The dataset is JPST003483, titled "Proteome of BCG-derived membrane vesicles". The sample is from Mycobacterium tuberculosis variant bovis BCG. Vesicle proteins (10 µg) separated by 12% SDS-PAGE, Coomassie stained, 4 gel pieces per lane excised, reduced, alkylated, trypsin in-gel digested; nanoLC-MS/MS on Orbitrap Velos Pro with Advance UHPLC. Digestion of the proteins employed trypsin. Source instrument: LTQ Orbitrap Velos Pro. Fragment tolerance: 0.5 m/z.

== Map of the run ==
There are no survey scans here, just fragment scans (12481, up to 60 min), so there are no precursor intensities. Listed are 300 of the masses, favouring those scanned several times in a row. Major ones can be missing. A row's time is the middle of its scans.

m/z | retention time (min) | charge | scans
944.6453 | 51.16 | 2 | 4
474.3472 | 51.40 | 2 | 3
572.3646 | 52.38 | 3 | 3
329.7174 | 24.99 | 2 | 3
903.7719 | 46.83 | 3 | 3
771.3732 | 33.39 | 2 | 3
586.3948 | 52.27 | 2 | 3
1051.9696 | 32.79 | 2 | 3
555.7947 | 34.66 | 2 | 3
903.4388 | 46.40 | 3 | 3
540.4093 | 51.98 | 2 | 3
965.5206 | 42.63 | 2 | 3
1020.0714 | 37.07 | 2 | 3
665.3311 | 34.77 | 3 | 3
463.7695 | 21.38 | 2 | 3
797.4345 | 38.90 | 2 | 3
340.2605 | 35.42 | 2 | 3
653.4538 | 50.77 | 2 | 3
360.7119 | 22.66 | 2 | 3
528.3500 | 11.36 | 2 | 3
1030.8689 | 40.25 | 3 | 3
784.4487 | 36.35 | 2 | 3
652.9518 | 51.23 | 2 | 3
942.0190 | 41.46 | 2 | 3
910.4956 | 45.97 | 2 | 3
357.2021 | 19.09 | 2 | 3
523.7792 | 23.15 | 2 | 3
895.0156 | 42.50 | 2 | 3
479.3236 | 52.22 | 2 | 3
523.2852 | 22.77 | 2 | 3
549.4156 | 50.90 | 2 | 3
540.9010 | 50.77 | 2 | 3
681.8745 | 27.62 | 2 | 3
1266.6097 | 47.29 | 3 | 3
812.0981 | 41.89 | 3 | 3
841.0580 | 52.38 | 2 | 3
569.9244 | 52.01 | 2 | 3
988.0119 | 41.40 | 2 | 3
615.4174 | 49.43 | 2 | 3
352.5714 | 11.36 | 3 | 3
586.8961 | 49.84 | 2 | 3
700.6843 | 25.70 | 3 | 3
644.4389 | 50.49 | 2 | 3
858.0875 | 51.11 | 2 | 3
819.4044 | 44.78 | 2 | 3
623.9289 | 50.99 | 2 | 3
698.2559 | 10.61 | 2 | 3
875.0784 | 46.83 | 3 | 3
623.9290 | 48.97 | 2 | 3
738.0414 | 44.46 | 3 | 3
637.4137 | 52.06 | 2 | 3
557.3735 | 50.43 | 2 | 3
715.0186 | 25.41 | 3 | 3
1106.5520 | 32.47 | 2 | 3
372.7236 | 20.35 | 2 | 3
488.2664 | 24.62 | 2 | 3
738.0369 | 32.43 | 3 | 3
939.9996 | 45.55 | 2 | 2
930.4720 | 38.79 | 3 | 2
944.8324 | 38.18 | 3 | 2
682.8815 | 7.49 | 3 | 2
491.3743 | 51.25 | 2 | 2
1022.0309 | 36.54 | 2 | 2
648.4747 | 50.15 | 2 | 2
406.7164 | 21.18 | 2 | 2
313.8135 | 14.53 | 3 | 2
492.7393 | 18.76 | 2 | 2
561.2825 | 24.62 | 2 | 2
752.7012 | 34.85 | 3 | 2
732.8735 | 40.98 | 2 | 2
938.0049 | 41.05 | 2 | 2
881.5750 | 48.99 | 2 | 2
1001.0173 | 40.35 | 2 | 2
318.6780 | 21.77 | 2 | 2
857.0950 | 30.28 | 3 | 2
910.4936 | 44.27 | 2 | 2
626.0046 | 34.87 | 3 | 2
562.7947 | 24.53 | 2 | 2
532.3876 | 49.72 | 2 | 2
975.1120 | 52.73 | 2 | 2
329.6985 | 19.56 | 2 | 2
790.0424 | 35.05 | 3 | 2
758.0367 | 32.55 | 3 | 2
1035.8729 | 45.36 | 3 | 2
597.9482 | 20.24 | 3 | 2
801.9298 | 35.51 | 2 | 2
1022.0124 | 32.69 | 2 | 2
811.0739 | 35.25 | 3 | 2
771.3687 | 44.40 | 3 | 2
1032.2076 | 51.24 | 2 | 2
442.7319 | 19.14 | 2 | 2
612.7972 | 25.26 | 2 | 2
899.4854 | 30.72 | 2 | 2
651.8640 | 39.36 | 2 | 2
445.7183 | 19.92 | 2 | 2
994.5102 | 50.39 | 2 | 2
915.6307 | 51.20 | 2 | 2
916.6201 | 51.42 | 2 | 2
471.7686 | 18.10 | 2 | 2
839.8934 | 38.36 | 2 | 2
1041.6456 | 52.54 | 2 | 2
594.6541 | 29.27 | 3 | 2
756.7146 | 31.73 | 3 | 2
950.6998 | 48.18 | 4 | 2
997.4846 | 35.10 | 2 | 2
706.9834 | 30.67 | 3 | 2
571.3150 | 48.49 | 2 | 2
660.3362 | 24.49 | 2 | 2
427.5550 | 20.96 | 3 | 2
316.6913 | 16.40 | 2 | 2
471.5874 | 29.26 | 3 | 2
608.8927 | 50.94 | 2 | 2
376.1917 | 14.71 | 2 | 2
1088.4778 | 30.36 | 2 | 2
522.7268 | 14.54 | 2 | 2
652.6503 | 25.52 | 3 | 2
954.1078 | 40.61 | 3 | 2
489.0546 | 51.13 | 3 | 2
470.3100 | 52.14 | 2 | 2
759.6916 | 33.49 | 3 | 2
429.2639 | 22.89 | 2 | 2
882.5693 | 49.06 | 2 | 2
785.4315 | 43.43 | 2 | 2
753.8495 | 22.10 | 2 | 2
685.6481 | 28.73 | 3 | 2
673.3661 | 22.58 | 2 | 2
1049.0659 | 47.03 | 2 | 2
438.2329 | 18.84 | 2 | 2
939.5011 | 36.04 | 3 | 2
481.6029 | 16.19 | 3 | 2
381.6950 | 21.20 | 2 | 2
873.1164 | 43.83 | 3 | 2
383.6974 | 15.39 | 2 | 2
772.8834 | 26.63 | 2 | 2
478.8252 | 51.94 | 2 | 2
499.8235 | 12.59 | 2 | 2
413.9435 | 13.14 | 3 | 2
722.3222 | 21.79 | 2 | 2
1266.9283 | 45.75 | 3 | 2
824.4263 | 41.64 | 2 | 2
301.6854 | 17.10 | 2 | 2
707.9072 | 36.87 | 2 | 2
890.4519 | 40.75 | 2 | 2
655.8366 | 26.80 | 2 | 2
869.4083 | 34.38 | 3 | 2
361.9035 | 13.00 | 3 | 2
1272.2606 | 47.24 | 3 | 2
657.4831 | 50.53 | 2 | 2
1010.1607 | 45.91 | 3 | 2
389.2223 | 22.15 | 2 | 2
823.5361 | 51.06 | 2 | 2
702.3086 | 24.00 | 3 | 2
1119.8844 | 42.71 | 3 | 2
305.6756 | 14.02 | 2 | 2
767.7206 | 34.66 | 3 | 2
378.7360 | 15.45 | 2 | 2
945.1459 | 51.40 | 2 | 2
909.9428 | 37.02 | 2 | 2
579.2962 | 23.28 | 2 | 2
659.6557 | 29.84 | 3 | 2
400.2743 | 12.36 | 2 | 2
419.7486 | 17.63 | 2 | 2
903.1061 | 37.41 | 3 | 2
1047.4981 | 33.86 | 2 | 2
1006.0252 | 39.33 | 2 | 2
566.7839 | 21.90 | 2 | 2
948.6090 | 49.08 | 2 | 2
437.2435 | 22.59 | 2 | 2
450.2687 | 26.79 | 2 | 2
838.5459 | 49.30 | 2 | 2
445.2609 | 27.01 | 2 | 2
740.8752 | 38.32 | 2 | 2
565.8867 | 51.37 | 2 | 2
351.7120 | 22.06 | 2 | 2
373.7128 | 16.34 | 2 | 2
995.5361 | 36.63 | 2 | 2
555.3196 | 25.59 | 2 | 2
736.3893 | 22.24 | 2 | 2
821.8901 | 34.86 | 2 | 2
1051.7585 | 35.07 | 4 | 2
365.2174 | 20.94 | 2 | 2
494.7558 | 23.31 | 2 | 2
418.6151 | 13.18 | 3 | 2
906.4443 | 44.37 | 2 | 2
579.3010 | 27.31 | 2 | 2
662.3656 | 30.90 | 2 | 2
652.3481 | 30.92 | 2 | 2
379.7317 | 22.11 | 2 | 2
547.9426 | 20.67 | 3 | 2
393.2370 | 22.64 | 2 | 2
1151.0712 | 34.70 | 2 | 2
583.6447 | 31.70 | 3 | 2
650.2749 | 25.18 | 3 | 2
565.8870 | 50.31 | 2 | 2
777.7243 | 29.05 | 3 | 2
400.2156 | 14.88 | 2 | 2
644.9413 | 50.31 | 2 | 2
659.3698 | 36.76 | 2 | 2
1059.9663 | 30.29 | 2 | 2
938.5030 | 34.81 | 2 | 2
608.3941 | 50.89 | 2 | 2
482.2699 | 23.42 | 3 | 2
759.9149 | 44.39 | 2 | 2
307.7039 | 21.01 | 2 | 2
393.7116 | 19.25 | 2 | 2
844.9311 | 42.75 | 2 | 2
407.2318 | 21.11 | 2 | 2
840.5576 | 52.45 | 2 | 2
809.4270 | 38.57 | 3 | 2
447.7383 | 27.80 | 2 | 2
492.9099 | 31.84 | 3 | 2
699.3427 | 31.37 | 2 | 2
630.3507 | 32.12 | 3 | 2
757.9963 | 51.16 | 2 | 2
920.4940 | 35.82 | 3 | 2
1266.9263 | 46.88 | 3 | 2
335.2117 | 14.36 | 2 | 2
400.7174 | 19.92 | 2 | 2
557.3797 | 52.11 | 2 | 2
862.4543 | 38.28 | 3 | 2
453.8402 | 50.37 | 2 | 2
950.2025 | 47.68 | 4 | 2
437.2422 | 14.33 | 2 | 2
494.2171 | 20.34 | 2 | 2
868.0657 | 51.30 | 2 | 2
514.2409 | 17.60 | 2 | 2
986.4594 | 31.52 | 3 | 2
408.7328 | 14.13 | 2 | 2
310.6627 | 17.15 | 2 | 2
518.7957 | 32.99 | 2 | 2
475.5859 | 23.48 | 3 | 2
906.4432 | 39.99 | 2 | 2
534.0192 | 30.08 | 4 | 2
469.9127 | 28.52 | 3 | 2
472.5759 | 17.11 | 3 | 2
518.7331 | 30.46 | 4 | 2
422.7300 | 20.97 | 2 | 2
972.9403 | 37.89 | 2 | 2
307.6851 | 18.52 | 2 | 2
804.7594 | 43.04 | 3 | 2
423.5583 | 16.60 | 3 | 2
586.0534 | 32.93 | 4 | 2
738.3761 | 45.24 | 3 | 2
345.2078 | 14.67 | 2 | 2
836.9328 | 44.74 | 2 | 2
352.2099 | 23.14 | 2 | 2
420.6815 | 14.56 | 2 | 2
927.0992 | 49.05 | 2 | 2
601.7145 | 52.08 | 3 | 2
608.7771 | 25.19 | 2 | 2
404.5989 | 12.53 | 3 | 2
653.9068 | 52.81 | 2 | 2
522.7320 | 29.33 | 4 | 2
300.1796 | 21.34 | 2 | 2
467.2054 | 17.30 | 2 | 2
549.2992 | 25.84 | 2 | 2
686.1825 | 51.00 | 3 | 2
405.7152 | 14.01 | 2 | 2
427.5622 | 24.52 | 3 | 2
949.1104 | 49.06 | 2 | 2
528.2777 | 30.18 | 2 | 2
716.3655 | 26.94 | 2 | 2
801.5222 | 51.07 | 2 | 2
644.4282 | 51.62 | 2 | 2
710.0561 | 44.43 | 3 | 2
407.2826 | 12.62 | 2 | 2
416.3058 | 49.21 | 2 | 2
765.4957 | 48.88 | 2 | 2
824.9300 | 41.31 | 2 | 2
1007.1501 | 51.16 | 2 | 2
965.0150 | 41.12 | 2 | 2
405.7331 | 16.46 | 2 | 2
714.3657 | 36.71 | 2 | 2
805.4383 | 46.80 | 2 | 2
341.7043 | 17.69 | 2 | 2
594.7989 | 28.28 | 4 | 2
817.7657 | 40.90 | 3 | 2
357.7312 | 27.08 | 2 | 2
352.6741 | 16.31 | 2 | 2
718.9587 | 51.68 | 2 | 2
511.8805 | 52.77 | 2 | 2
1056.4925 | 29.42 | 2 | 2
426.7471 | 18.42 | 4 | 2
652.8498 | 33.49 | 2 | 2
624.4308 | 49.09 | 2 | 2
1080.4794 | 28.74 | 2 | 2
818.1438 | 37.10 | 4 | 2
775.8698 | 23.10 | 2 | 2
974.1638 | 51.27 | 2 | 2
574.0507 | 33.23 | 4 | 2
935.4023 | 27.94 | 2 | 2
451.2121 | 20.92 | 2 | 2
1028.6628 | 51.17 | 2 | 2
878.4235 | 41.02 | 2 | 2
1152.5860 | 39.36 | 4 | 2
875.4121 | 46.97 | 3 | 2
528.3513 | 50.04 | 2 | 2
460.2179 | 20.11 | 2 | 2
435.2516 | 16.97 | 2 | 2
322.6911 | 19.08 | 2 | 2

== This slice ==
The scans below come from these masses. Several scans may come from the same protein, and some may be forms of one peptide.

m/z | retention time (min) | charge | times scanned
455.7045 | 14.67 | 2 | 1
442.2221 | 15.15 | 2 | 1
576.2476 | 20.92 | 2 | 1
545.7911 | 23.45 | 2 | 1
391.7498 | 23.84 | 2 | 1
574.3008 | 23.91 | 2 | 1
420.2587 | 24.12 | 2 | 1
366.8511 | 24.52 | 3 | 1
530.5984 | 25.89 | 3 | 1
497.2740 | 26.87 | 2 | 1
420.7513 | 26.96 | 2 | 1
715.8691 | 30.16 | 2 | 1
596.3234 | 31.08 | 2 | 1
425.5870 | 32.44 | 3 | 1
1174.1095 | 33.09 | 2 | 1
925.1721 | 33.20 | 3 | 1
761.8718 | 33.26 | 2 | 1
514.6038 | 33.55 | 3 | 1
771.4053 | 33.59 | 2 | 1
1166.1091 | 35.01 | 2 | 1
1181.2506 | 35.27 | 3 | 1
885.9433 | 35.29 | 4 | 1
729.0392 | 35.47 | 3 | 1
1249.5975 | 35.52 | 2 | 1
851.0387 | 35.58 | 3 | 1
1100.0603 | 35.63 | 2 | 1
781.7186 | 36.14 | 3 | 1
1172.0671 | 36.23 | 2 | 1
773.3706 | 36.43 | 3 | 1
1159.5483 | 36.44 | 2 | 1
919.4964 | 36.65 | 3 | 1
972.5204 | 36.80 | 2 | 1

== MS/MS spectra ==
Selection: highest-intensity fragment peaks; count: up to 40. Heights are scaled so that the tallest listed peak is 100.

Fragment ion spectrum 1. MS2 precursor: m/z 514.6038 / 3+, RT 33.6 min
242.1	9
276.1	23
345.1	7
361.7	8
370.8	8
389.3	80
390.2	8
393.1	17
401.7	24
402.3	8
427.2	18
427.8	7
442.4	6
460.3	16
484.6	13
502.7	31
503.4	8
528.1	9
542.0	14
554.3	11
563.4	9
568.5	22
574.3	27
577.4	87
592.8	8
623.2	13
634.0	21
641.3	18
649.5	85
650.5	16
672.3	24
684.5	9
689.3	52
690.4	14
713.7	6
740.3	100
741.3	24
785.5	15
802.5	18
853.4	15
Ions assigned: {"y2": 276.1, "y6^2": 345.1, "b6-H2O^2": 361.7, "b6^2": 370.8, "y3": 389.3, "y3 iso1": 390.2, "y7^2": 401.7, "b7^2": 427.2, "y4": 460.3, "b8^2": 484.6, "b9^2": 542.0, "b4": 554.3, "y10^2 or b10-H2O^2": 568.5, "y5": 574.3, "b10^2": 577.4, "b5-H2O": 623.2, "b11^2": 634.0, "b5": 641.3, "y6-NH3": 672.3, "b12^2": 684.5, "y6": 689.3, "y6 iso1": 690.4, "b6": 740.3, "b6 iso1": 741.3, "y7": 802.5, "b7": 853.4}
Call: KYDFSVIDNALTR
Estimated probability: 99%

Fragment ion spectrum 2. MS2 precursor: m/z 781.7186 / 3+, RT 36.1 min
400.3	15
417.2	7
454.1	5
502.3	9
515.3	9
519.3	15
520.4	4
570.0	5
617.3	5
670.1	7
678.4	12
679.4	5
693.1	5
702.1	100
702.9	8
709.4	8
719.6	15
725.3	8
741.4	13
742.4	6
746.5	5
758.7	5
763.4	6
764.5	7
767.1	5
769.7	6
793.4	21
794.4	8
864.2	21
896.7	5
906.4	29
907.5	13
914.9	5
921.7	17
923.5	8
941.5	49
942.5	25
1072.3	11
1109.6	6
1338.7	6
Ions assigned: {"y3": 400.3, "b5": 502.3, "y4": 515.3, "b6": 617.3, "b13^2": 670.1, "y5": 678.4, "y5 iso1": 679.4, "y12^2": 702.1, "b14^2": 719.6, "y13^2": 758.7, "b15-H2O^2": 767.1, "y6": 793.4, "y6 iso1": 794.4, "y15^2": 864.2, "y7": 906.4, "y7 iso1": 907.5, "b17^2": 914.9, "y16^2": 921.7, "b9-H2O": 923.5, "b9": 941.5, "b9 iso1": 942.5, "y19^2": 1072.3, "b13": 1338.7}
Call: SLPGFDPNLPGNEVLDYDPQR
Estimated probability: 99%

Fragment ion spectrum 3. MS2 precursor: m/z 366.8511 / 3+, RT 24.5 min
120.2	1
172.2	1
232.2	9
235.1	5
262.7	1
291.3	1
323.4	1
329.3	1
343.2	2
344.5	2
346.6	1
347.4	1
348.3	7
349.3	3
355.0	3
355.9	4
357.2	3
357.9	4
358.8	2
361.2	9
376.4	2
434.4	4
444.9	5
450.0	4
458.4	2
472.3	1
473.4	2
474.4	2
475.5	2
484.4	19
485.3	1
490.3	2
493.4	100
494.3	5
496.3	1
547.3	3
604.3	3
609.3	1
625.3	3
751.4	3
Ions assigned: {"immonium F": 120.2, "y2": 232.2, "y3-H2O": 343.2, "b3": 348.3, "y3": 361.2, "y7^2": 376.4, "b8^2": 434.4, "y8^2": 444.9, "y9-H2O^2": 484.4, "y4": 490.3, "y9^2": 493.4, "y5": 547.3, "y6": 604.3, "b6": 609.3, "y7": 751.4}
Call: LPHFGGEEGR
Estimated probability: 99%

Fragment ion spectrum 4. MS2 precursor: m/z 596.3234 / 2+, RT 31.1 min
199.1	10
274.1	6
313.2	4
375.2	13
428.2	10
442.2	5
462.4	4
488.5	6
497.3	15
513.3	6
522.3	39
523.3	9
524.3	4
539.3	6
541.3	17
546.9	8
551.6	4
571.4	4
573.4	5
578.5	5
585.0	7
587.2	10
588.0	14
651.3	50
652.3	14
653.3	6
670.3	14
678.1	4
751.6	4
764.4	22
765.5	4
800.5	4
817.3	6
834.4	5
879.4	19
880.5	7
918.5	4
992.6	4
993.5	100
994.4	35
Ions assigned: {"b2": 199.1, "y2": 274.1, "b3": 313.2, "y3": 375.2, "b4": 428.2, "y8^2": 497.3, "a5": 513.3, "y4": 522.3, "b5": 541.3, "y9^2": 546.9, "p-H2O^2": 587.2, "y5": 651.3, "b6": 670.3, "y6": 764.4, "y6 iso1": 765.5, "b7-NH3": 800.5, "b7": 817.3, "y7": 879.4, "y7 iso1": 880.5, "b8": 918.5, "y8": 993.5, "y8 iso1": 994.4}
Call: VVNDLEFTVR
Estimated probability: 99%

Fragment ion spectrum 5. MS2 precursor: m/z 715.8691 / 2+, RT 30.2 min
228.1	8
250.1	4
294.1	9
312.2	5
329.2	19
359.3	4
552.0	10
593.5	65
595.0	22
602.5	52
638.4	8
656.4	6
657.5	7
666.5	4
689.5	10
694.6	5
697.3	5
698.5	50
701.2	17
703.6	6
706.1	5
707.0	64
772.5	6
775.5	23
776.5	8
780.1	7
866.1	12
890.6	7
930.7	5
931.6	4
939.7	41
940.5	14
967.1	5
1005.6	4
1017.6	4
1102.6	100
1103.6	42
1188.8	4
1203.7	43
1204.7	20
Ions assigned: {"b2": 228.1, "b3-NH3": 312.2, "b3": 329.2, "y3": 359.3, "y10^2": 552.0, "y11-H2O^2": 593.5, "y11^2": 602.5, "b6-H2O": 638.4, "b6": 656.4, "y12-H2O^2": 657.5, "y12^2": 666.5, "p-H2O^2": 707.0, "y7": 775.5, "y7 iso1": 776.5, "y8": 890.6, "y9": 1005.6, "y10": 1102.6, "y10 iso1": 1103.6, "y11": 1203.7, "y11 iso1": 1204.7}
Call: VQTPDDPTFALAR
Estimated probability: 99%

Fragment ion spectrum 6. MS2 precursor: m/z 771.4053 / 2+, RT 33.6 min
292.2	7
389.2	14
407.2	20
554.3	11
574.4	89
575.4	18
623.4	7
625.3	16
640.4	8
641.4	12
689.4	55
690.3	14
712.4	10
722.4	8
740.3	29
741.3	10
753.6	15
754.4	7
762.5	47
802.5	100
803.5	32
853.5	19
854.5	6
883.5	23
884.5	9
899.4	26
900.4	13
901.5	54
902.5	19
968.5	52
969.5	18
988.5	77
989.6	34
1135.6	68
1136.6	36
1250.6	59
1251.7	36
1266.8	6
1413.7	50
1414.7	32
The same neutral mass as scan 1, in a different charge state and at about the same time. The peaks in common include that scan's b4, b5, b6, b7, y5, y6 and y7.
Ions assigned: {"b2": 292.2, "b3-H2O or y3": 389.2, "b3": 407.2, "b4": 554.3, "y5": 574.4, "y5 iso1": 575.4, "b5-H2O": 623.4, "b5": 641.4, "y6": 689.4, "y6 iso1": 690.3, "a6": 712.4, "b6-H2O": 722.4, "b6": 740.3, "b6 iso1": 741.3, "p-H2O^2": 762.5, "y7": 802.5, "y7 iso1": 803.5, "b7": 853.5, "b7 iso1": 854.5, "y8-H2O": 883.5, "y8": 901.5, "y8 iso1": 902.5, "b8": 968.5, "b8 iso1": 969.5, "y9": 988.5, "y9 iso1": 989.6, "y10": 1135.6, "y10 iso1": 1136.6, "y11": 1250.6, "y11 iso1": 1251.7, "b11": 1266.8, "y12": 1413.7, "y12 iso1": 1414.7}
Call: KYDFSVIDNALTR
Estimated probability: 99%

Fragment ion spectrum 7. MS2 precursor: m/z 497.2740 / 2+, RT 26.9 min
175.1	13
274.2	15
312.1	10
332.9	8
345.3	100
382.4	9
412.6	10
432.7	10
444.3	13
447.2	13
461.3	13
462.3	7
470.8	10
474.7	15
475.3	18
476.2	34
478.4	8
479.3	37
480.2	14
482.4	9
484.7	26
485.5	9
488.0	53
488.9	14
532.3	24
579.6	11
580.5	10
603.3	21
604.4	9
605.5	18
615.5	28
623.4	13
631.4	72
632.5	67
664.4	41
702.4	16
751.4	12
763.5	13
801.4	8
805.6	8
Ions assigned: {"y1": 175.1, "y2": 274.2, "b3-H2O": 312.1, "y6^2": 332.9, "y3": 345.3, "y7^2": 382.4, "y8^2": 432.7, "y4": 444.3, "b4-H2O": 475.3, "p-H2O^2": 488.0, "b5-H2O": 532.3, "b6-H2O": 631.4, "y6": 664.4, "b7-H2O": 702.4, "y7": 763.5, "b8-H2O": 801.4}
Call: ETVYGVAVR
Estimated probability: 98%

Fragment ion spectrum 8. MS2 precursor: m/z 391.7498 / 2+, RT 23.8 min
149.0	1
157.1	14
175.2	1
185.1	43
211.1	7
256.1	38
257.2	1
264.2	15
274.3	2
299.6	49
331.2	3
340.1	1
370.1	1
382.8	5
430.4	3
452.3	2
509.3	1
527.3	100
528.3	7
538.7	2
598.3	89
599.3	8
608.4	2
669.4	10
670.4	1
Ions assigned: {"y1-H2O or a2": 157.1, "y1": 175.2, "b2": 185.1, "b3": 256.1, "y5^2": 264.2, "y2": 274.3, "y6^2": 299.6, "y3": 331.2, "p-H2O^2": 382.8, "y4": 430.4, "b5": 452.3, "y5": 527.3, "y5 iso1": 528.3, "y6": 598.3, "y6 iso1": 599.3, "b7": 608.4, "y7": 669.4, "y7 iso1": 670.4}
Call: LAAPVGVR
Estimated probability: 99%

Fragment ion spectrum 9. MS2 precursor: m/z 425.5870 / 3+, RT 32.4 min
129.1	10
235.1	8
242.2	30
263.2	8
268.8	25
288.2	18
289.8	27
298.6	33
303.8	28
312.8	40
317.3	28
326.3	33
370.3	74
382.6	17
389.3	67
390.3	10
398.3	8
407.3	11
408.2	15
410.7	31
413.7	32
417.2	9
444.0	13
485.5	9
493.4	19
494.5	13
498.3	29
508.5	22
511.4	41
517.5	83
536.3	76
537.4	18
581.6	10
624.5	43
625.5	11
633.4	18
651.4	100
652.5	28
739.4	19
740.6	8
Ions assigned: {"b2": 242.2, "y4^2": 268.8, "y2": 288.2, "b6-H2O^2": 303.8, "b6^2": 312.8, "y5-H2O^2": 317.3, "y5^2": 326.3, "b7^2": 370.3, "y3": 389.3, "y3 iso1": 390.3, "b8^2": 444.0, "b9-H2O^2": 485.5, "b5-H2O": 493.4, "b5": 511.4, "y9^2": 517.5, "y4": 536.3, "y4 iso1": 537.4, "y10^2": 581.6, "b6": 624.5, "b6 iso1": 625.5, "y5-H2O": 633.4, "y5": 651.4, "y5 iso1": 652.5, "b7": 739.4, "b7 iso1": 740.6}
Call: LKAPTIDFTLR
Estimated probability: 99%

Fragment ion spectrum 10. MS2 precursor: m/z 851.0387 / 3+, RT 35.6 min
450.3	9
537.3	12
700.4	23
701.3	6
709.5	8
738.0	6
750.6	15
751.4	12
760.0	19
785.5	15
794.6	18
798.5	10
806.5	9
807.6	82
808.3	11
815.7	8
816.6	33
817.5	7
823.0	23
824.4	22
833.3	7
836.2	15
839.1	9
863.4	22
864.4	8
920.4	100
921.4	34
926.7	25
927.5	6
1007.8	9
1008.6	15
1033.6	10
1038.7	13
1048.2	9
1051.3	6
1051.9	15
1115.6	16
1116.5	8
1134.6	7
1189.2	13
Ions assigned: {"y3": 450.3, "y4": 537.3, "y5": 700.4, "y5 iso1": 701.3, "b16^2": 760.0, "b17-H2O^2": 807.6, "b17^2": 816.6, "y6 or b10": 863.4, "y7": 920.4, "y7 iso1": 921.4, "b19^2": 926.7, "b20^2": 1007.8, "y8": 1033.6, "y19-H2O^2": 1038.7, "b21^2": 1051.9, "b22^2": 1115.6, "y9": 1134.6, "b23^2": 1189.2}
Call: DTLGAPGPGPDESVATLGYYSQFR with an iron(III) ion in place of three protons (+52.911 Da); the site is not settled
Estimated probability: 40%

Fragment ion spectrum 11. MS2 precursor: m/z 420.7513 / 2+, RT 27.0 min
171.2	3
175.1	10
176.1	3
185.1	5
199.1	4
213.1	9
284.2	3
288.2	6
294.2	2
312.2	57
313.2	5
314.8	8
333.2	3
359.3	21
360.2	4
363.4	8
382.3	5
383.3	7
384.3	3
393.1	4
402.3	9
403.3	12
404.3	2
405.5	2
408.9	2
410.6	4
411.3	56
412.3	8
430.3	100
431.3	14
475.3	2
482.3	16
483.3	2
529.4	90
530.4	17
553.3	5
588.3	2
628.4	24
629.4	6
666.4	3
Ions assigned: {"y1": 175.1, "a2": 185.1, "b2": 213.1, "a3": 284.2, "y2": 288.2, "b3-H2O": 294.2, "b3": 312.2, "y6^2": 314.8, "y3": 359.3, "y3 iso1": 360.2, "y7^2": 363.4, "a4": 383.3, "b4-H2O": 393.1, "b4": 411.3, "y4": 430.3, "y4 iso1": 431.3, "b5": 482.3, "b5 iso1": 483.3, "y5": 529.4, "y5 iso1": 530.4, "b6": 553.3, "y6": 628.4, "y6 iso1": 629.4, "b7": 666.4}
Call: DPVVAALR
Estimated probability: 99%

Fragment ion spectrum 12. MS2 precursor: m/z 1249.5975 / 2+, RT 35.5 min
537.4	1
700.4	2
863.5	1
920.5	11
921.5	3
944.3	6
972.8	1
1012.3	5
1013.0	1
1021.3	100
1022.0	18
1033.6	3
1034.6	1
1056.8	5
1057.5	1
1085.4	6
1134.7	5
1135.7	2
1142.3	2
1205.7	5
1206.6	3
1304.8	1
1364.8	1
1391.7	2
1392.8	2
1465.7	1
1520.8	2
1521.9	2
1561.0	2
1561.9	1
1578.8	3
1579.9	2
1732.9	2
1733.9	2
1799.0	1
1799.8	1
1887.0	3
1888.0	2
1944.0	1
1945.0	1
Ions assigned: {"y5": 700.4, "y7": 920.5, "y7 iso1": 921.5, "y17^2": 944.3, "y19^2": 1021.3, "y8": 1033.6, "y8 iso1": 1034.6, "y20^2": 1056.8, "y21^2": 1085.4, "y9": 1134.7, "y9 iso1": 1135.7, "y10": 1205.7, "y10 iso1": 1206.6, "y11": 1304.8, "b15": 1364.8, "b16": 1465.7, "y13": 1520.8, "y13 iso1": 1521.9, "b17-H2O": 1561.0, "b17": 1578.8, "b17 iso1": 1579.9, "b19": 1799.0, "b19 iso1": 1799.8, "y17": 1887.0, "y17 iso1": 1888.0}
Call: DTLGAPGPGPDESVATLGYYSQFR
Estimated probability: 99%

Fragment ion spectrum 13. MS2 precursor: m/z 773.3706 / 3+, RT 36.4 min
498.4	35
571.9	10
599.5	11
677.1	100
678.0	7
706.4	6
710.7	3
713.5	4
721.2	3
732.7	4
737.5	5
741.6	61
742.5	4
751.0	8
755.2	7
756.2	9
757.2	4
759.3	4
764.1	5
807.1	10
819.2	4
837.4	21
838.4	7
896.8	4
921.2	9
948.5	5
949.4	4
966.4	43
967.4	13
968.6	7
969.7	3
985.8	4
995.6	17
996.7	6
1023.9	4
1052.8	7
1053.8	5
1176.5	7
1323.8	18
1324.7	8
Ions assigned: {"y9^2": 498.4, "y10^2": 571.9, "y5": 599.5, "y12^2": 677.1, "b6": 706.4, "y6": 713.5, "y13^2": 741.6, "y14^2": 807.1, "b7": 837.4, "b7 iso1": 838.4, "y16^2": 921.2, "b8-H2O": 948.5, "b8": 966.4, "b8 iso1": 967.4, "y17^2": 985.8, "y9": 995.6, "y9 iso1": 996.7, "b10": 1176.5, "b11": 1323.8, "b11 iso1": 1324.7}
Call: GQYEDLMEPLFPQGNPAQQR
Estimated probability: 90%

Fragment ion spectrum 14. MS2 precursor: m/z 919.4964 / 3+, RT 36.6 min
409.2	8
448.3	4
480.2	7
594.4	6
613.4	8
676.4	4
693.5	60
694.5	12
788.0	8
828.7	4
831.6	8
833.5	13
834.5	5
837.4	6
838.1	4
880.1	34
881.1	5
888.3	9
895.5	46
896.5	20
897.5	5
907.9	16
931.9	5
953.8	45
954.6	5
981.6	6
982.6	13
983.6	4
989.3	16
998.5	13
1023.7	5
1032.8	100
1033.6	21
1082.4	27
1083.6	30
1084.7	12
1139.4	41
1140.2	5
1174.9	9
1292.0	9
Ions assigned: {"b4": 409.2, "y8^2": 448.3, "b5": 480.2, "b6": 594.4, "y5": 613.4, "b7-NH3": 676.4, "b7": 693.5, "b7 iso1": 694.5, "b15^2": 788.0, "y15^2": 831.6, "b9-H2O": 833.5, "b16^2": 837.4, "y16^2": 880.1, "b17^2": 888.3, "y8": 895.5, "y8 iso1": 896.5, "y17^2": 953.8, "b10-NH3": 981.6, "y9": 982.6, "y9 iso1": 983.6, "y18^2": 989.3, "b10": 998.5, "y19-H2O^2": 1023.7, "y19^2": 1032.8, "y20^2": 1082.4, "y10": 1083.6, "y10 iso1": 1084.7, "y21^2": 1139.4, "y22^2": 1174.9, "b25^2": 1292.0}
Call: [-17.0265]-QLIAANVSAFPHTQLVTSPANPEIVR
Estimated probability: 99%

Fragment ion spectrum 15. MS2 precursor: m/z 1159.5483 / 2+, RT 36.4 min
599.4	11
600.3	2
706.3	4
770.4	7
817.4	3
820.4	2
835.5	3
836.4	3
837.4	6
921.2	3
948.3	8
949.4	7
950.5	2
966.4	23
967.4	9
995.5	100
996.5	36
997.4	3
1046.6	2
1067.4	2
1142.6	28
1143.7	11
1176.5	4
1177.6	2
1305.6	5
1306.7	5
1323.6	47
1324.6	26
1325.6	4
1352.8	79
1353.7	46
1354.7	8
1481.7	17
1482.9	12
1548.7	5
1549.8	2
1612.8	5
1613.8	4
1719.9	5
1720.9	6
The same neutral mass as scan 13, at another charge and at about the same time. The peaks in common include that scan's b6, b7, b8, b10, b11, y5, y9 and y16^2.
Ions assigned: {"y5": 599.4, "y5 iso1": 600.3, "b6": 706.3, "y7": 770.4, "b7-NH3": 820.4, "b7": 837.4, "y16^2": 921.2, "b8-H2O": 948.3, "b8": 966.4, "b8 iso1": 967.4, "y9": 995.5, "y9 iso1": 996.5, "b9-NH3": 1046.6, "y10": 1142.6, "y10 iso1": 1143.7, "b10": 1176.5, "b10 iso1": 1177.6, "b11-H2O": 1305.6, "b11": 1323.6, "b11 iso1": 1324.6, "y12": 1352.8, "y12 iso1": 1353.7, "y13": 1481.7, "y13 iso1": 1482.9, "b13": 1548.7, "b13 iso1": 1549.8, "y14": 1612.8, "y14 iso1": 1613.8, "b15": 1719.9, "b15 iso1": 1720.9}
Call: GQYEDLMEPLFPQGNPAQQR
Estimated probability: 90%

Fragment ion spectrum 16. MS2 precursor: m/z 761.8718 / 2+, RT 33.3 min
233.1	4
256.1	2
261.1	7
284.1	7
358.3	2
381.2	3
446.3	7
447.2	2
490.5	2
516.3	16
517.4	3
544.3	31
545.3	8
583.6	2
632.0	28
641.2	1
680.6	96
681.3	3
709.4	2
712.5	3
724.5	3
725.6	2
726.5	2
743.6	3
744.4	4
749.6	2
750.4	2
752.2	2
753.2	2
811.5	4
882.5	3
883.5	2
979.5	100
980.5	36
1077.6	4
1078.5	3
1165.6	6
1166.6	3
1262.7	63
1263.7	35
Ions assigned: {"a2": 233.1, "b2": 261.1, "y4": 446.3, "y4 iso1": 447.2, "y9^2": 490.5, "a4": 516.3, "b4": 544.3, "b4 iso1": 545.3, "y11^2": 632.0, "y12^2": 680.6, "b6": 712.5, "y6": 724.5, "y6 iso1": 725.6, "y7": 811.5, "y8": 882.5, "y8 iso1": 883.5, "y9": 979.5, "y9 iso1": 980.5, "b9": 1077.6, "b9 iso1": 1078.5, "y10": 1165.6, "y10 iso1": 1166.6, "y11": 1262.7, "y11 iso1": 1263.7}
Call: YPPWPASYDASLR
Estimated probability: 99%

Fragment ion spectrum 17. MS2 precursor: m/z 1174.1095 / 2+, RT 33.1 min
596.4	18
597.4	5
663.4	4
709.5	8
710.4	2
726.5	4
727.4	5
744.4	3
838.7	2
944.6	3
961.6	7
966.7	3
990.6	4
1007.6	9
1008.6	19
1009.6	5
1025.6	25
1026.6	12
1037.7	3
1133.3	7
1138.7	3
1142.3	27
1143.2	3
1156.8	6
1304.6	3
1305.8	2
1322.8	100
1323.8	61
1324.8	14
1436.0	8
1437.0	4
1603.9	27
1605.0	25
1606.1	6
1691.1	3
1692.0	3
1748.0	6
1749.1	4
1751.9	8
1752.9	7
Ions assigned: {"y5": 596.4, "y5 iso1": 597.4, "y6": 709.5, "y6 iso1": 710.4, "b8-H2O": 726.5, "b8-NH3": 727.4, "b8": 744.4, "y7": 838.7, "y8": 966.7, "b11-H2O": 1007.6, "b11-NH3": 1008.6, "b11-NH3 iso1": 1009.6, "b11": 1025.6, "b11 iso1": 1026.6, "y9": 1037.7, "y10": 1138.7, "y12": 1322.8, "y12 iso1": 1323.8, "y13": 1436.0, "y13 iso1": 1437.0, "y15": 1603.9, "y15 iso1": 1605.0, "y16": 1691.1, "y16 iso1": 1692.0, "y17": 1748.0, "y17 iso1": 1749.1, "b18": 1751.9, "b18 iso1": 1752.9}
Call: GPLNAM[+15.9949]GSPAIPSTAQEIPNPLR
Estimated probability: 99%

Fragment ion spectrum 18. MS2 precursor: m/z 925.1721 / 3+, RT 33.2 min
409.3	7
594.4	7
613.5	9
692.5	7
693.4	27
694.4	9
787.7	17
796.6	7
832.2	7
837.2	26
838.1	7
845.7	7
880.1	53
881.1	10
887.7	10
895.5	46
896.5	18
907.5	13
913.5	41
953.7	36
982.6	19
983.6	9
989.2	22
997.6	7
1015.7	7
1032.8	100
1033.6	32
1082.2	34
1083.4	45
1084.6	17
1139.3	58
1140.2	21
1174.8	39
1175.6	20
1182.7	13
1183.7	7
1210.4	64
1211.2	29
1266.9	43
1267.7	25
Relative to scan 14, this peptide measures about 17.03 Da heavier. The peaks in common include scan 14's y10, y16^2, y17^2, y18^2, y19^2, y20^2, y21^2 and y22^2. Shifted by that mass, divided by the ion's charge: that scan's b15^2 to 796.6.
Ions assigned: {"b4-NH3": 409.3, "b6-NH3": 594.4, "y5": 613.5, "b7-H2O": 692.5, "b7-NH3": 693.4, "b7-NH3 iso1": 694.4, "b15-H2O^2": 787.7, "b15^2": 796.6, "b16-H2O^2": 837.2, "y16^2": 880.1, "b17-H2O^2": 887.7, "y8": 895.5, "y17^2": 953.7, "y9": 982.6, "y9 iso1": 983.6, "y18^2": 989.2, "b10-H2O": 997.6, "y19^2": 1032.8, "y20^2": 1082.2, "y10": 1083.4, "y10 iso1": 1084.6, "y21^2": 1139.3, "y22^2": 1174.8, "y11": 1182.7, "y11 iso1": 1183.7, "y23^2": 1210.4, "y24^2": 1266.9}
Call: QLIAANVSAFPHTQLVTSPANPEIVR
Estimated probability: 99%

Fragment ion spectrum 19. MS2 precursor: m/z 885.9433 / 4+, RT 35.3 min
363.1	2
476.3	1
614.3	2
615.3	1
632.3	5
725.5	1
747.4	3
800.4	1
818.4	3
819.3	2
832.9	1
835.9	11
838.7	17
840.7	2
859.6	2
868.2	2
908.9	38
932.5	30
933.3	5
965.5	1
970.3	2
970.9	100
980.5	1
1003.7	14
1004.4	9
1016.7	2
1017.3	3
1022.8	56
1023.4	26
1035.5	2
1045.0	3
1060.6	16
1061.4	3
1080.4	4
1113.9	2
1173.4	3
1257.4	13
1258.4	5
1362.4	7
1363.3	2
Ions assigned: {"b6": 632.3, "b7": 747.4, "b8": 818.4, "b16^2": 835.9, "y23^3": 838.7, "y25^3": 908.9, "y26^3": 932.5, "y27^3": 970.9, "y28^3": 1003.7, "y29^3": 1022.8, "y19^2": 1045.0, "y30^3": 1060.6, "y20^2": 1080.4, "y21^2": 1173.4, "y23^2": 1257.4, "y25^2": 1362.4}
Call: SDC[+57.0215]LGVDAPLPAWAESSTSHYVQTKDPVVAALR
Estimated probability: 99%

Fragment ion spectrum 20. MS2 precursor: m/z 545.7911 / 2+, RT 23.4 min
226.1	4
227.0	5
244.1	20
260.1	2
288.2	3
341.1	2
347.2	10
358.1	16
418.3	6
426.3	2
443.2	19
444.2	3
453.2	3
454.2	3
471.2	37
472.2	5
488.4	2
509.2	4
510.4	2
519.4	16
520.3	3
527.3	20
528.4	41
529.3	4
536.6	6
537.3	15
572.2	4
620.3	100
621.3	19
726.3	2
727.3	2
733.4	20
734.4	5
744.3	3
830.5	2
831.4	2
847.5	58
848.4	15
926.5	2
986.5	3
Ions assigned: {"b2-H2O": 226.1, "b2-NH3": 227.0, "b2": 244.1, "b3-NH3": 341.1, "y3": 347.2, "b3": 358.1, "y4": 418.3, "a4": 443.2, "b4-H2O": 453.2, "b4-NH3": 454.2, "b4": 471.2, "b4 iso1": 472.2, "y9^2": 488.4, "y5": 519.4, "y5 iso1": 520.3, "b5": 572.2, "y6": 620.3, "y6 iso1": 621.3, "b7-H2O": 726.3, "b7-NH3": 727.3, "y7": 733.4, "y7 iso1": 734.4, "b7": 744.3, "y8-NH3": 830.5, "b8": 831.4, "y8": 847.5, "y8 iso1": 848.4, "b9-H2O": 926.5}
Call: DQNITTASIK
Estimated probability: 99%

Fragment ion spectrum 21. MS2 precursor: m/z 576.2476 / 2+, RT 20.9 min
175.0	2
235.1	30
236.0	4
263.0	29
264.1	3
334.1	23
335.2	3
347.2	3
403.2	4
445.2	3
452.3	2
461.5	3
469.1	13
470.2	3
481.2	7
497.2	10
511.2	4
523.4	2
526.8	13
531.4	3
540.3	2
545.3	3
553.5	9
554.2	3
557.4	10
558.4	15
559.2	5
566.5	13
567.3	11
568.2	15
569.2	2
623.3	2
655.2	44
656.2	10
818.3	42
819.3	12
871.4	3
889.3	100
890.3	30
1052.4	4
Ions assigned: {"a2": 235.1, "b2": 263.0, "b3": 334.1, "y7^2": 445.2, "a4": 469.1, "y3": 481.2, "b4": 497.2, "y8^2": 526.8, "y4": 568.2, "y4 iso1": 569.2, "y5": 655.2, "y5 iso1": 656.2, "y6": 818.3, "y6 iso1": 819.3, "y7-H2O": 871.4, "y7": 889.3, "y7 iso1": 890.3, "y8": 1052.4}
Call: VYAYSSC[+71.0371]C[+57.0215]K
Estimated probability: 75%

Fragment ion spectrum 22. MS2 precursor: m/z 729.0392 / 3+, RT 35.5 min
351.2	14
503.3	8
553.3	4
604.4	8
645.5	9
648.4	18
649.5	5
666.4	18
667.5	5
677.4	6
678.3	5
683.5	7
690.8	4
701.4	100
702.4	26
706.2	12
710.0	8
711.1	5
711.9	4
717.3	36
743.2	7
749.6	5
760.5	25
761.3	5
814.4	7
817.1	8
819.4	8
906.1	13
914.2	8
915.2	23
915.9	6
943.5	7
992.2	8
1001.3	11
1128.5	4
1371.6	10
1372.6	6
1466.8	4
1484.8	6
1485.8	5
Ions assigned: {"y7^2": 351.2, "y5": 503.3, "b6": 553.3, "y6": 604.4, "y11^2": 645.5, "b7-H2O": 648.4, "b7-H2O iso1": 649.5, "b7": 666.4, "b7 iso1": 667.5, "b12-H2O^2": 677.4, "y7-H2O": 683.5, "y7": 701.4, "y7 iso1": 702.4, "y12^2": 710.0, "b13^2": 743.2, "b8-H2O": 749.6, "y13^2": 760.5, "y8": 814.4, "y14^2": 817.1, "y16-H2O^2": 906.1, "b17^2": 914.2, "y16^2": 915.2, "y9": 943.5, "y18-H2O^2": 992.2, "y18^2": 1001.3, "b12": 1371.6, "b12 iso1": 1372.6, "b13-H2O": 1466.8, "b13": 1484.8, "b13 iso1": 1485.8}
Call: LATAPVITEWC[+57.0215]ELPTGSSPR
Estimated probability: 99%

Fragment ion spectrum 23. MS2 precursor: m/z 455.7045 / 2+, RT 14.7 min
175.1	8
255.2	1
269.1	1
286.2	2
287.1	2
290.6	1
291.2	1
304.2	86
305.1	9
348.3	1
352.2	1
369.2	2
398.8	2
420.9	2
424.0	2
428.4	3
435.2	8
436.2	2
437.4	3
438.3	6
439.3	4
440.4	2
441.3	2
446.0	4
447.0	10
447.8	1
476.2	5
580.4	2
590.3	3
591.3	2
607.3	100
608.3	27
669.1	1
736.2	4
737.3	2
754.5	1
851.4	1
Ions assigned: {"y1": 175.1, "y2-H2O": 286.2, "y2": 304.2, "b3": 435.2, "b3 iso1": 436.2, "p-H2O^2": 447.0, "y4": 476.2, "b5-NH3": 590.3, "b5": 607.3, "b5 iso1": 608.3}
Call: RYDGDER
Estimated probability: 99%

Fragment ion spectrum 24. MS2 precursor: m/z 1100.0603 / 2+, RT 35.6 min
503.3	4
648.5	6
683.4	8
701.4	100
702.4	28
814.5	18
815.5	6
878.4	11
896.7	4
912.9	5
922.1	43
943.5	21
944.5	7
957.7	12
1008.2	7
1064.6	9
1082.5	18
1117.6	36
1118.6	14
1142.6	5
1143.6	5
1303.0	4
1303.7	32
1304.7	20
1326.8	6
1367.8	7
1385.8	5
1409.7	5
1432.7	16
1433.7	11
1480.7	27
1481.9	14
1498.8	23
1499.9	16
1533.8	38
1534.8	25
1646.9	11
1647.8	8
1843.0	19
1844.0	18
Compared with scan 22, this peptide measures about 14.01 Da heavier. Shared peaks include scan 22's y5, y7, y8 and y9. Shifted by that mass, divided by the ion's charge: that scan's b12 to 1385.8, b13 to 1498.8, y16^2 to 922.1, y18^2 to 1008.2.
Ions assigned: {"y5": 503.3, "b7-H2O": 648.5, "y7-H2O": 683.4, "y7": 701.4, "y7 iso1": 702.4, "y8": 814.5, "y8 iso1": 815.5, "b9-H2O": 878.4, "b9": 896.7, "y16^2": 922.1, "y9": 943.5, "y9 iso1": 944.5, "y17^2": 957.7, "y18^2": 1008.2, "b10-H2O": 1064.6, "b10": 1082.5, "y10": 1117.6, "y10 iso1": 1118.6, "y11": 1303.7, "y11 iso1": 1304.7, "b12-H2O": 1367.8, "b12": 1385.8, "y12": 1432.7, "y12 iso1": 1433.7, "b13-H2O": 1480.7, "b13-H2O iso1": 1481.9, "b13": 1498.8, "b13 iso1": 1499.9, "y13": 1533.8, "y13 iso1": 1534.8, "y14": 1646.9, "y14 iso1": 1647.8, "y16": 1843.0, "y16 iso1": 1844.0}
Call: LATAPVITEWC[+71.0371]ELPTGSSPR
Estimated probability: 90%

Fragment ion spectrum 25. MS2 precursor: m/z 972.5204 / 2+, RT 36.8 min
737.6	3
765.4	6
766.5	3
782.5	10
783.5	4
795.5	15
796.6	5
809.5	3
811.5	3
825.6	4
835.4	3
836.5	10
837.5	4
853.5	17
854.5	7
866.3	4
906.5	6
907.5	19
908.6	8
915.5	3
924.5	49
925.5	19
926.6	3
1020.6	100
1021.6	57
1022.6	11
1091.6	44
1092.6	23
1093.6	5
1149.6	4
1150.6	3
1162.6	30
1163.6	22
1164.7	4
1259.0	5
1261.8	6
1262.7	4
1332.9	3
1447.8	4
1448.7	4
Ions assigned: {"b8-NH3": 765.4, "b8-NH3 iso1": 766.5, "b8": 782.5, "b8 iso1": 783.5, "y7": 795.5, "y7 iso1": 796.6, "y16^2": 809.5, "a9": 825.6, "b9-H2O": 835.4, "b9-NH3": 836.5, "b9-NH3 iso1": 837.5, "b9": 853.5, "b9 iso1": 854.5, "b10-NH3": 907.5, "b10-NH3 iso1": 908.6, "y18^2": 915.5, "b10": 924.5, "b10 iso1": 925.5, "y9": 1020.6, "y10": 1091.6, "y10 iso1": 1092.6, "b12": 1149.6, "b12 iso1": 1150.6, "y11": 1162.6, "y11 iso1": 1163.6, "y12": 1261.8, "y12 iso1": 1262.7, "y13": 1332.9, "y14": 1447.8}
Call: NVLGIDAVAAPQPTFAGFR
Estimated probability: 99%

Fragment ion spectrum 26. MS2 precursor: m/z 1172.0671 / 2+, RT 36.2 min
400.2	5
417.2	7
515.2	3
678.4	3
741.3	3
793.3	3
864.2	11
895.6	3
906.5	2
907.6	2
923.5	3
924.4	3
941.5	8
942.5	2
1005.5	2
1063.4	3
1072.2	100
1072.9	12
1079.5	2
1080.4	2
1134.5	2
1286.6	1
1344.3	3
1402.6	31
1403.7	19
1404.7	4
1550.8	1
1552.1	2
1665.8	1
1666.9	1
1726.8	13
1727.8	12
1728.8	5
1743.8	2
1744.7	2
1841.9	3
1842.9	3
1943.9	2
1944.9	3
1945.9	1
The same neutral mass as scan 2, in a different charge state and at about the same time. The peaks in common include scan 2's b9, y3, y4, y5, y6, y7, y15^2 and y19^2.
Ions assigned: {"y3": 400.2, "y4": 515.2, "y5": 678.4, "y6": 793.3, "y15^2": 864.2, "y7": 906.5, "y7 iso1": 907.6, "b9-H2O": 923.5, "b9-NH3": 924.4, "b9": 941.5, "b9 iso1": 942.5, "y8": 1005.5, "y19^2": 1072.2, "y9": 1134.5, "y12": 1402.6, "y12 iso1": 1403.7, "b15": 1550.8, "b16": 1665.8, "b16 iso1": 1666.9, "y15": 1726.8, "y15 iso1": 1727.8, "y16": 1841.9, "y16 iso1": 1842.9, "b18": 1943.9}
Call: SLPGFDPNLPGNEVLDYDPQR
Estimated probability: 99%

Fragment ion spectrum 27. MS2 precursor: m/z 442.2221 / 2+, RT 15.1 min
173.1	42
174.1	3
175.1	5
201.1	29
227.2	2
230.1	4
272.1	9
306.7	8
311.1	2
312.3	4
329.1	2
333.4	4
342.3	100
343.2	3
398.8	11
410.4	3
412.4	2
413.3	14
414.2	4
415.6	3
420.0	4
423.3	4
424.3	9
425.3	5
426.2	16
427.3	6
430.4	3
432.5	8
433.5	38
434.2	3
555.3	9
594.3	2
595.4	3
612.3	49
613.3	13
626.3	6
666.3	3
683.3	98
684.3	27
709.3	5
Ions assigned: {"a2": 173.1, "y1": 175.1, "b2": 201.1, "b3": 272.1, "y5^2": 306.7, "b4-H2O": 311.1, "y2": 312.3, "b4": 329.1, "y6^2": 342.3, "y7^2": 398.8, "y3": 426.2, "y3 iso1": 427.3, "p-H2O^2": 433.5, "y4": 555.3, "y5-H2O": 594.3, "y5": 612.3, "y5 iso1": 613.3, "y6-NH3": 666.3, "y6": 683.3, "y6 iso1": 684.3, "b7": 709.3}
Call: SLAGENHR
Estimated probability: 98%

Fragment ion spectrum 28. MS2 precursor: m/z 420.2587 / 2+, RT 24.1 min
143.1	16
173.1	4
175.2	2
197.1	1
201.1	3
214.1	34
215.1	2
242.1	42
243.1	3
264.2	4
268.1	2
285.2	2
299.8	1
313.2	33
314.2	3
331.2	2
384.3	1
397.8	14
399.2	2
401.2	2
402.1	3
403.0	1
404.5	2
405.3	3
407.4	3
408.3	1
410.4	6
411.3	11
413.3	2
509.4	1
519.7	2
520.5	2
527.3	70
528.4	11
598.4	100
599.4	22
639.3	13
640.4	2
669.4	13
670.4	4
Compared with scan 8, this peptide measures about 57.02 Da heavier. The peaks in common include that scan's y1, y3, y5, y5^2, y6 and y7. Shifted by that mass: scan 8's b2 to 242.1, b3 to 313.2.
Ions assigned: {"a1": 143.1, "y1": 175.2, "a2": 214.1, "b2": 242.1, "y5^2": 264.2, "b3": 313.2, "y3": 331.2, "p-H2O^2": 411.3, "y4-NH3": 413.3, "y5": 527.3, "y5 iso1": 528.4, "y6": 598.4, "y6 iso1": 599.4, "y7": 669.4, "y7 iso1": 670.4}
Call: [+57.0215]-LAAPVGVR
Estimated probability: 85%

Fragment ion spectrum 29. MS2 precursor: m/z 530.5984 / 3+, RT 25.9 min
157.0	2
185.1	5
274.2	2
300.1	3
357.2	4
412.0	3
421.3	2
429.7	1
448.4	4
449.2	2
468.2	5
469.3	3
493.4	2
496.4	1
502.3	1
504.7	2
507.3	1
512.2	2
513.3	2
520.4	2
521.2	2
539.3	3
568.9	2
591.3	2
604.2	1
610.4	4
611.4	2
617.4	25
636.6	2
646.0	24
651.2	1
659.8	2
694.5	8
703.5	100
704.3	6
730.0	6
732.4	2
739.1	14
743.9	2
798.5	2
Ions assigned: {"b2": 185.1, "b3": 300.1, "b4": 357.2, "y8^2": 504.7, "y11^2": 617.4, "y12^2": 646.0, "y13-H2O^2": 694.5, "y13^2": 703.5, "y14^2": 739.1}
Call: LADGPAGPAWEHNVR
Estimated probability: 99%

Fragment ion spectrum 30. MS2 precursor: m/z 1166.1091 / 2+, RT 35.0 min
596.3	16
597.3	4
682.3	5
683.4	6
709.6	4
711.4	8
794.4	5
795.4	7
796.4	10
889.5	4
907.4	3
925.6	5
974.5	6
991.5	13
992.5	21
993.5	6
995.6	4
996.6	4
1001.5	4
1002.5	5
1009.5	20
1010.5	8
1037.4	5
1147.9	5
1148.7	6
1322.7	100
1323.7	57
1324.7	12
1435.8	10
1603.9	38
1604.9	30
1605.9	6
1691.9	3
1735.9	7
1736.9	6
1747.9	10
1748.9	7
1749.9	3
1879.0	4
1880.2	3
Relative to scan 17, this peptide measures about 16.00 Da lighter. The peaks in common include that scan's y5, y9, y12, y13, y15 and y17. Shifted by that mass: scan 17's b11 to 1009.5, b18 to 1735.9.
Ions assigned: {"y5": 596.3, "y5 iso1": 597.3, "b8-NH3": 711.4, "b11-H2O": 991.5, "b11-NH3": 992.5, "b11-NH3 iso1": 993.5, "b11": 1009.5, "b11 iso1": 1010.5, "y9": 1037.4, "y12": 1322.7, "y12 iso1": 1323.7, "y13": 1435.8, "y15": 1603.9, "y15 iso1": 1604.9, "b18": 1735.9, "b18 iso1": 1736.9, "y17": 1747.9, "y17 iso1": 1748.9, "y18": 1879.0, "y18 iso1": 1880.2}
Call: GPLNAMGSPAIPSTAQEIPNPLR
Estimated probability: 90%

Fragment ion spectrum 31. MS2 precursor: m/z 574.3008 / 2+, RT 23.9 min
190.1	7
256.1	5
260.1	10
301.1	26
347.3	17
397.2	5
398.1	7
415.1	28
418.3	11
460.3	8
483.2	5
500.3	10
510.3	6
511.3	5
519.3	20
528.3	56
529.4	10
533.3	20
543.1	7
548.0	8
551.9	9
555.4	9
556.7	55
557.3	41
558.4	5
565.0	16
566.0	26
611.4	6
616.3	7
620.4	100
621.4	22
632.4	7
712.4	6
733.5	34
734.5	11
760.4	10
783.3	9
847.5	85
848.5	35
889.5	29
Ions assigned: {"y2": 260.1, "b2": 301.1, "y3": 347.3, "b3-H2O": 397.2, "b3-NH3": 398.1, "b3": 415.1, "y4": 418.3, "a4": 500.3, "b4-H2O": 510.3, "y5": 519.3, "b4": 528.3, "b4 iso1": 529.4, "b5-H2O": 611.4, "y6": 620.4, "y6 iso1": 621.4, "b6-H2O": 712.4, "y7": 733.5, "y7 iso1": 734.5, "b7-H2O": 783.3, "y8": 847.5, "y8 iso1": 848.5}
Call: D[+57.0215]QNITTASIK
Estimated probability: 35%
Could also be: [+57.0215]-DQNITTASIK 25%

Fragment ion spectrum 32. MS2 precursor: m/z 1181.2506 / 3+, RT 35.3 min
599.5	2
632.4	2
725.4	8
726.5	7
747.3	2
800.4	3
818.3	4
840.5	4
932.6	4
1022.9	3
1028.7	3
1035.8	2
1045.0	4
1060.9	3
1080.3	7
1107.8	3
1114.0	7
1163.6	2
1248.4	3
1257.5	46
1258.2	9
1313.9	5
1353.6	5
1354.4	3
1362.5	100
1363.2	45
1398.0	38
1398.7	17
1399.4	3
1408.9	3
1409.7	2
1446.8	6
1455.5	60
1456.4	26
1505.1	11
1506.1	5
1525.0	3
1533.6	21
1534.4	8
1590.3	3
Relative to scan 19, the neutral mass is about 0.99 Da heavier. Recurring here: that scan's b6, b7, b8, y19^2, y23^2 and y25^2.
Ions assigned: {"b6": 632.4, "y7": 725.4, "b7": 747.3, "b8-H2O": 800.4, "b8": 818.3, "y8": 840.5, "b10": 1028.7, "y19^2": 1045.0, "b22-H2O^2": 1163.6, "y23^2": 1257.5, "y25^2": 1362.5, "y26^2": 1398.0, "y27-H2O^2": 1446.8, "y27^2": 1455.5, "y28^2": 1505.1, "y29^2": 1533.6, "y30^2": 1590.3}
Call: SDC[+57.0215]LGVDAPLPAWAESSTSHYVQ[+0.9840]TKDPVVAALR
Estimated probability: 80%
Could also be: SDC[+57.0215]LGVDAPLPAWAESSTSHYVQTKDPVVAALR isolated at M+1 10%

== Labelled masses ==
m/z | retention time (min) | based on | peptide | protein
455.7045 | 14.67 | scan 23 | RYDGDER | Putative secreted protein (A0A045K965)
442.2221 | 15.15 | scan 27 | SLAGENHR | DUF7159 domain-containing protein (A0ABD4PZH0)
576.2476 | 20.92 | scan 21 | VYAYSSC[+71.0371]C[+57.0215]K (uncertain) | Putative secreted protein (A0A045K965), if the peptide is right
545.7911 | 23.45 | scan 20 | DQNITTASIK | Putative secreted protein (A0A045K965)
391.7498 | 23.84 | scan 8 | LAAPVGVR | Putative secreted protein (A0A045K965)
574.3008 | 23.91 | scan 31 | D[+57.0215]QNITTASIK (only a guess) | Putative secreted protein (A0A045K965), if the peptide is right
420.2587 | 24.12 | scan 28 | [+57.0215]-LAAPVGVR | Putative secreted protein (A0A045K965)
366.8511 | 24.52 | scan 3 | LPHFGGEEGR | dppA
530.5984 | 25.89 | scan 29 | LADGPAGPAWEHNVR | dppA
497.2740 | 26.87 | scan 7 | ETVYGVAVR | menJ
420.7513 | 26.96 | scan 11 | DPVVAALR | Putative secreted protein (A0A045K965)
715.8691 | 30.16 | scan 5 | VQTPDDPTFALAR | DUF7159 domain-containing protein (A0ABD4PZH0)
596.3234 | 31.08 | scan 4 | VVNDLEFTVR | dppA
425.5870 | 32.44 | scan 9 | LKAPTIDFTLR | dppA
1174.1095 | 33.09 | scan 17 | GPLNAM[+15.9949]GSPAIPSTAQEIPNPLR | Putative secreted protein (A0A045K965)
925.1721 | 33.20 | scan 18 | QLIAANVSAFPHTQLVTSPANPEIVR | Putative secreted protein (A0A045K965)
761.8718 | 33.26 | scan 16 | YPPWPASYDASLR | Putative secreted protein (A0A045K965)
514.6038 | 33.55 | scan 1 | KYDFSVIDNALTR | Putative secreted protein (A0A045K965)
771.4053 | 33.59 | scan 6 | KYDFSVIDNALTR | Putative secreted protein (A0A045K965)
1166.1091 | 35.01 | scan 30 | GPLNAMGSPAIPSTAQEIPNPLR | Putative secreted protein (A0A045K965)
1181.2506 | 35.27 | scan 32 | SDC[+57.0215]LGVDAPLPAWAESSTSHYVQ[+0.9840]TKDPVVAALR (uncertain) | Putative secreted protein (A0A045K965)
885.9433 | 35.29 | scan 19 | SDC[+57.0215]LGVDAPLPAWAESSTSHYVQTKDPVVAALR | Putative secreted protein (A0A045K965)
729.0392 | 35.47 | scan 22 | LATAPVITEWC[+57.0215]ELPTGSSPR | Putative secreted protein (A0A045K965)
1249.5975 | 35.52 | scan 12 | DTLGAPGPGPDESVATLGYYSQFR | Putative secreted protein (A0A045K965)
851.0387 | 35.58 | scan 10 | DTLGAPGPGPDESVATLGYYSQFR + an iron(III) ion in place of three protons (+52.911 Da) (site open) (only a guess) | Putative secreted protein (A0A045K965), if the peptide is right
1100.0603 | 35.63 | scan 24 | LATAPVITEWC[+71.0371]ELPTGSSPR | Putative secreted protein (A0A045K965)
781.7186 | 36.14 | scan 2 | SLPGFDPNLPGNEVLDYDPQR | dppA
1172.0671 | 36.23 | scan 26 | SLPGFDPNLPGNEVLDYDPQR | dppA
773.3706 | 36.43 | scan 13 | GQYEDLMEPLFPQGNPAQQR | Putative secreted protein (A0A045K965)
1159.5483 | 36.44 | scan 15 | GQYEDLMEPLFPQGNPAQQR | Putative secreted protein (A0A045K965)
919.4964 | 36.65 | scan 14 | [-17.0265]-QLIAANVSAFPHTQLVTSPANPEIVR | Putative secreted protein (A0A045K965)
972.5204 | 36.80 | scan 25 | NVLGIDAVAAPQPTFAGFR | dppA

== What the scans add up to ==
- Scans 1, 6, 8, 11, 12, 13, 14, 15, 16, 17, 18, 19, 20, 22, 23, 24, 28, 30 and 32: 12 peptides of Putative secreted protein (DSJ38_18125, A0A045K965). These scans cover residues 35-90, 113-125, 207-213, 235-294, 305-345 and 348-367 of its 567 residues. Scans 10, 21 and 31 may belong here too.
- Scans 2, 3, 4, 9, 25, 26 and 29: 6 peptides of ABC transporter substrate-binding protein (dppA, A0A045KE34). These scans cover residues 159-179, 211-225, 304-313, 347-367 and 408-426 of its 541 residues.
- Scans 5 and 27: 2 peptides of DUF7159 domain-containing protein (J8J21_01360, A0ABD4PZH0). These scans cover residues 53-60 and 190-202 of its 548 residues.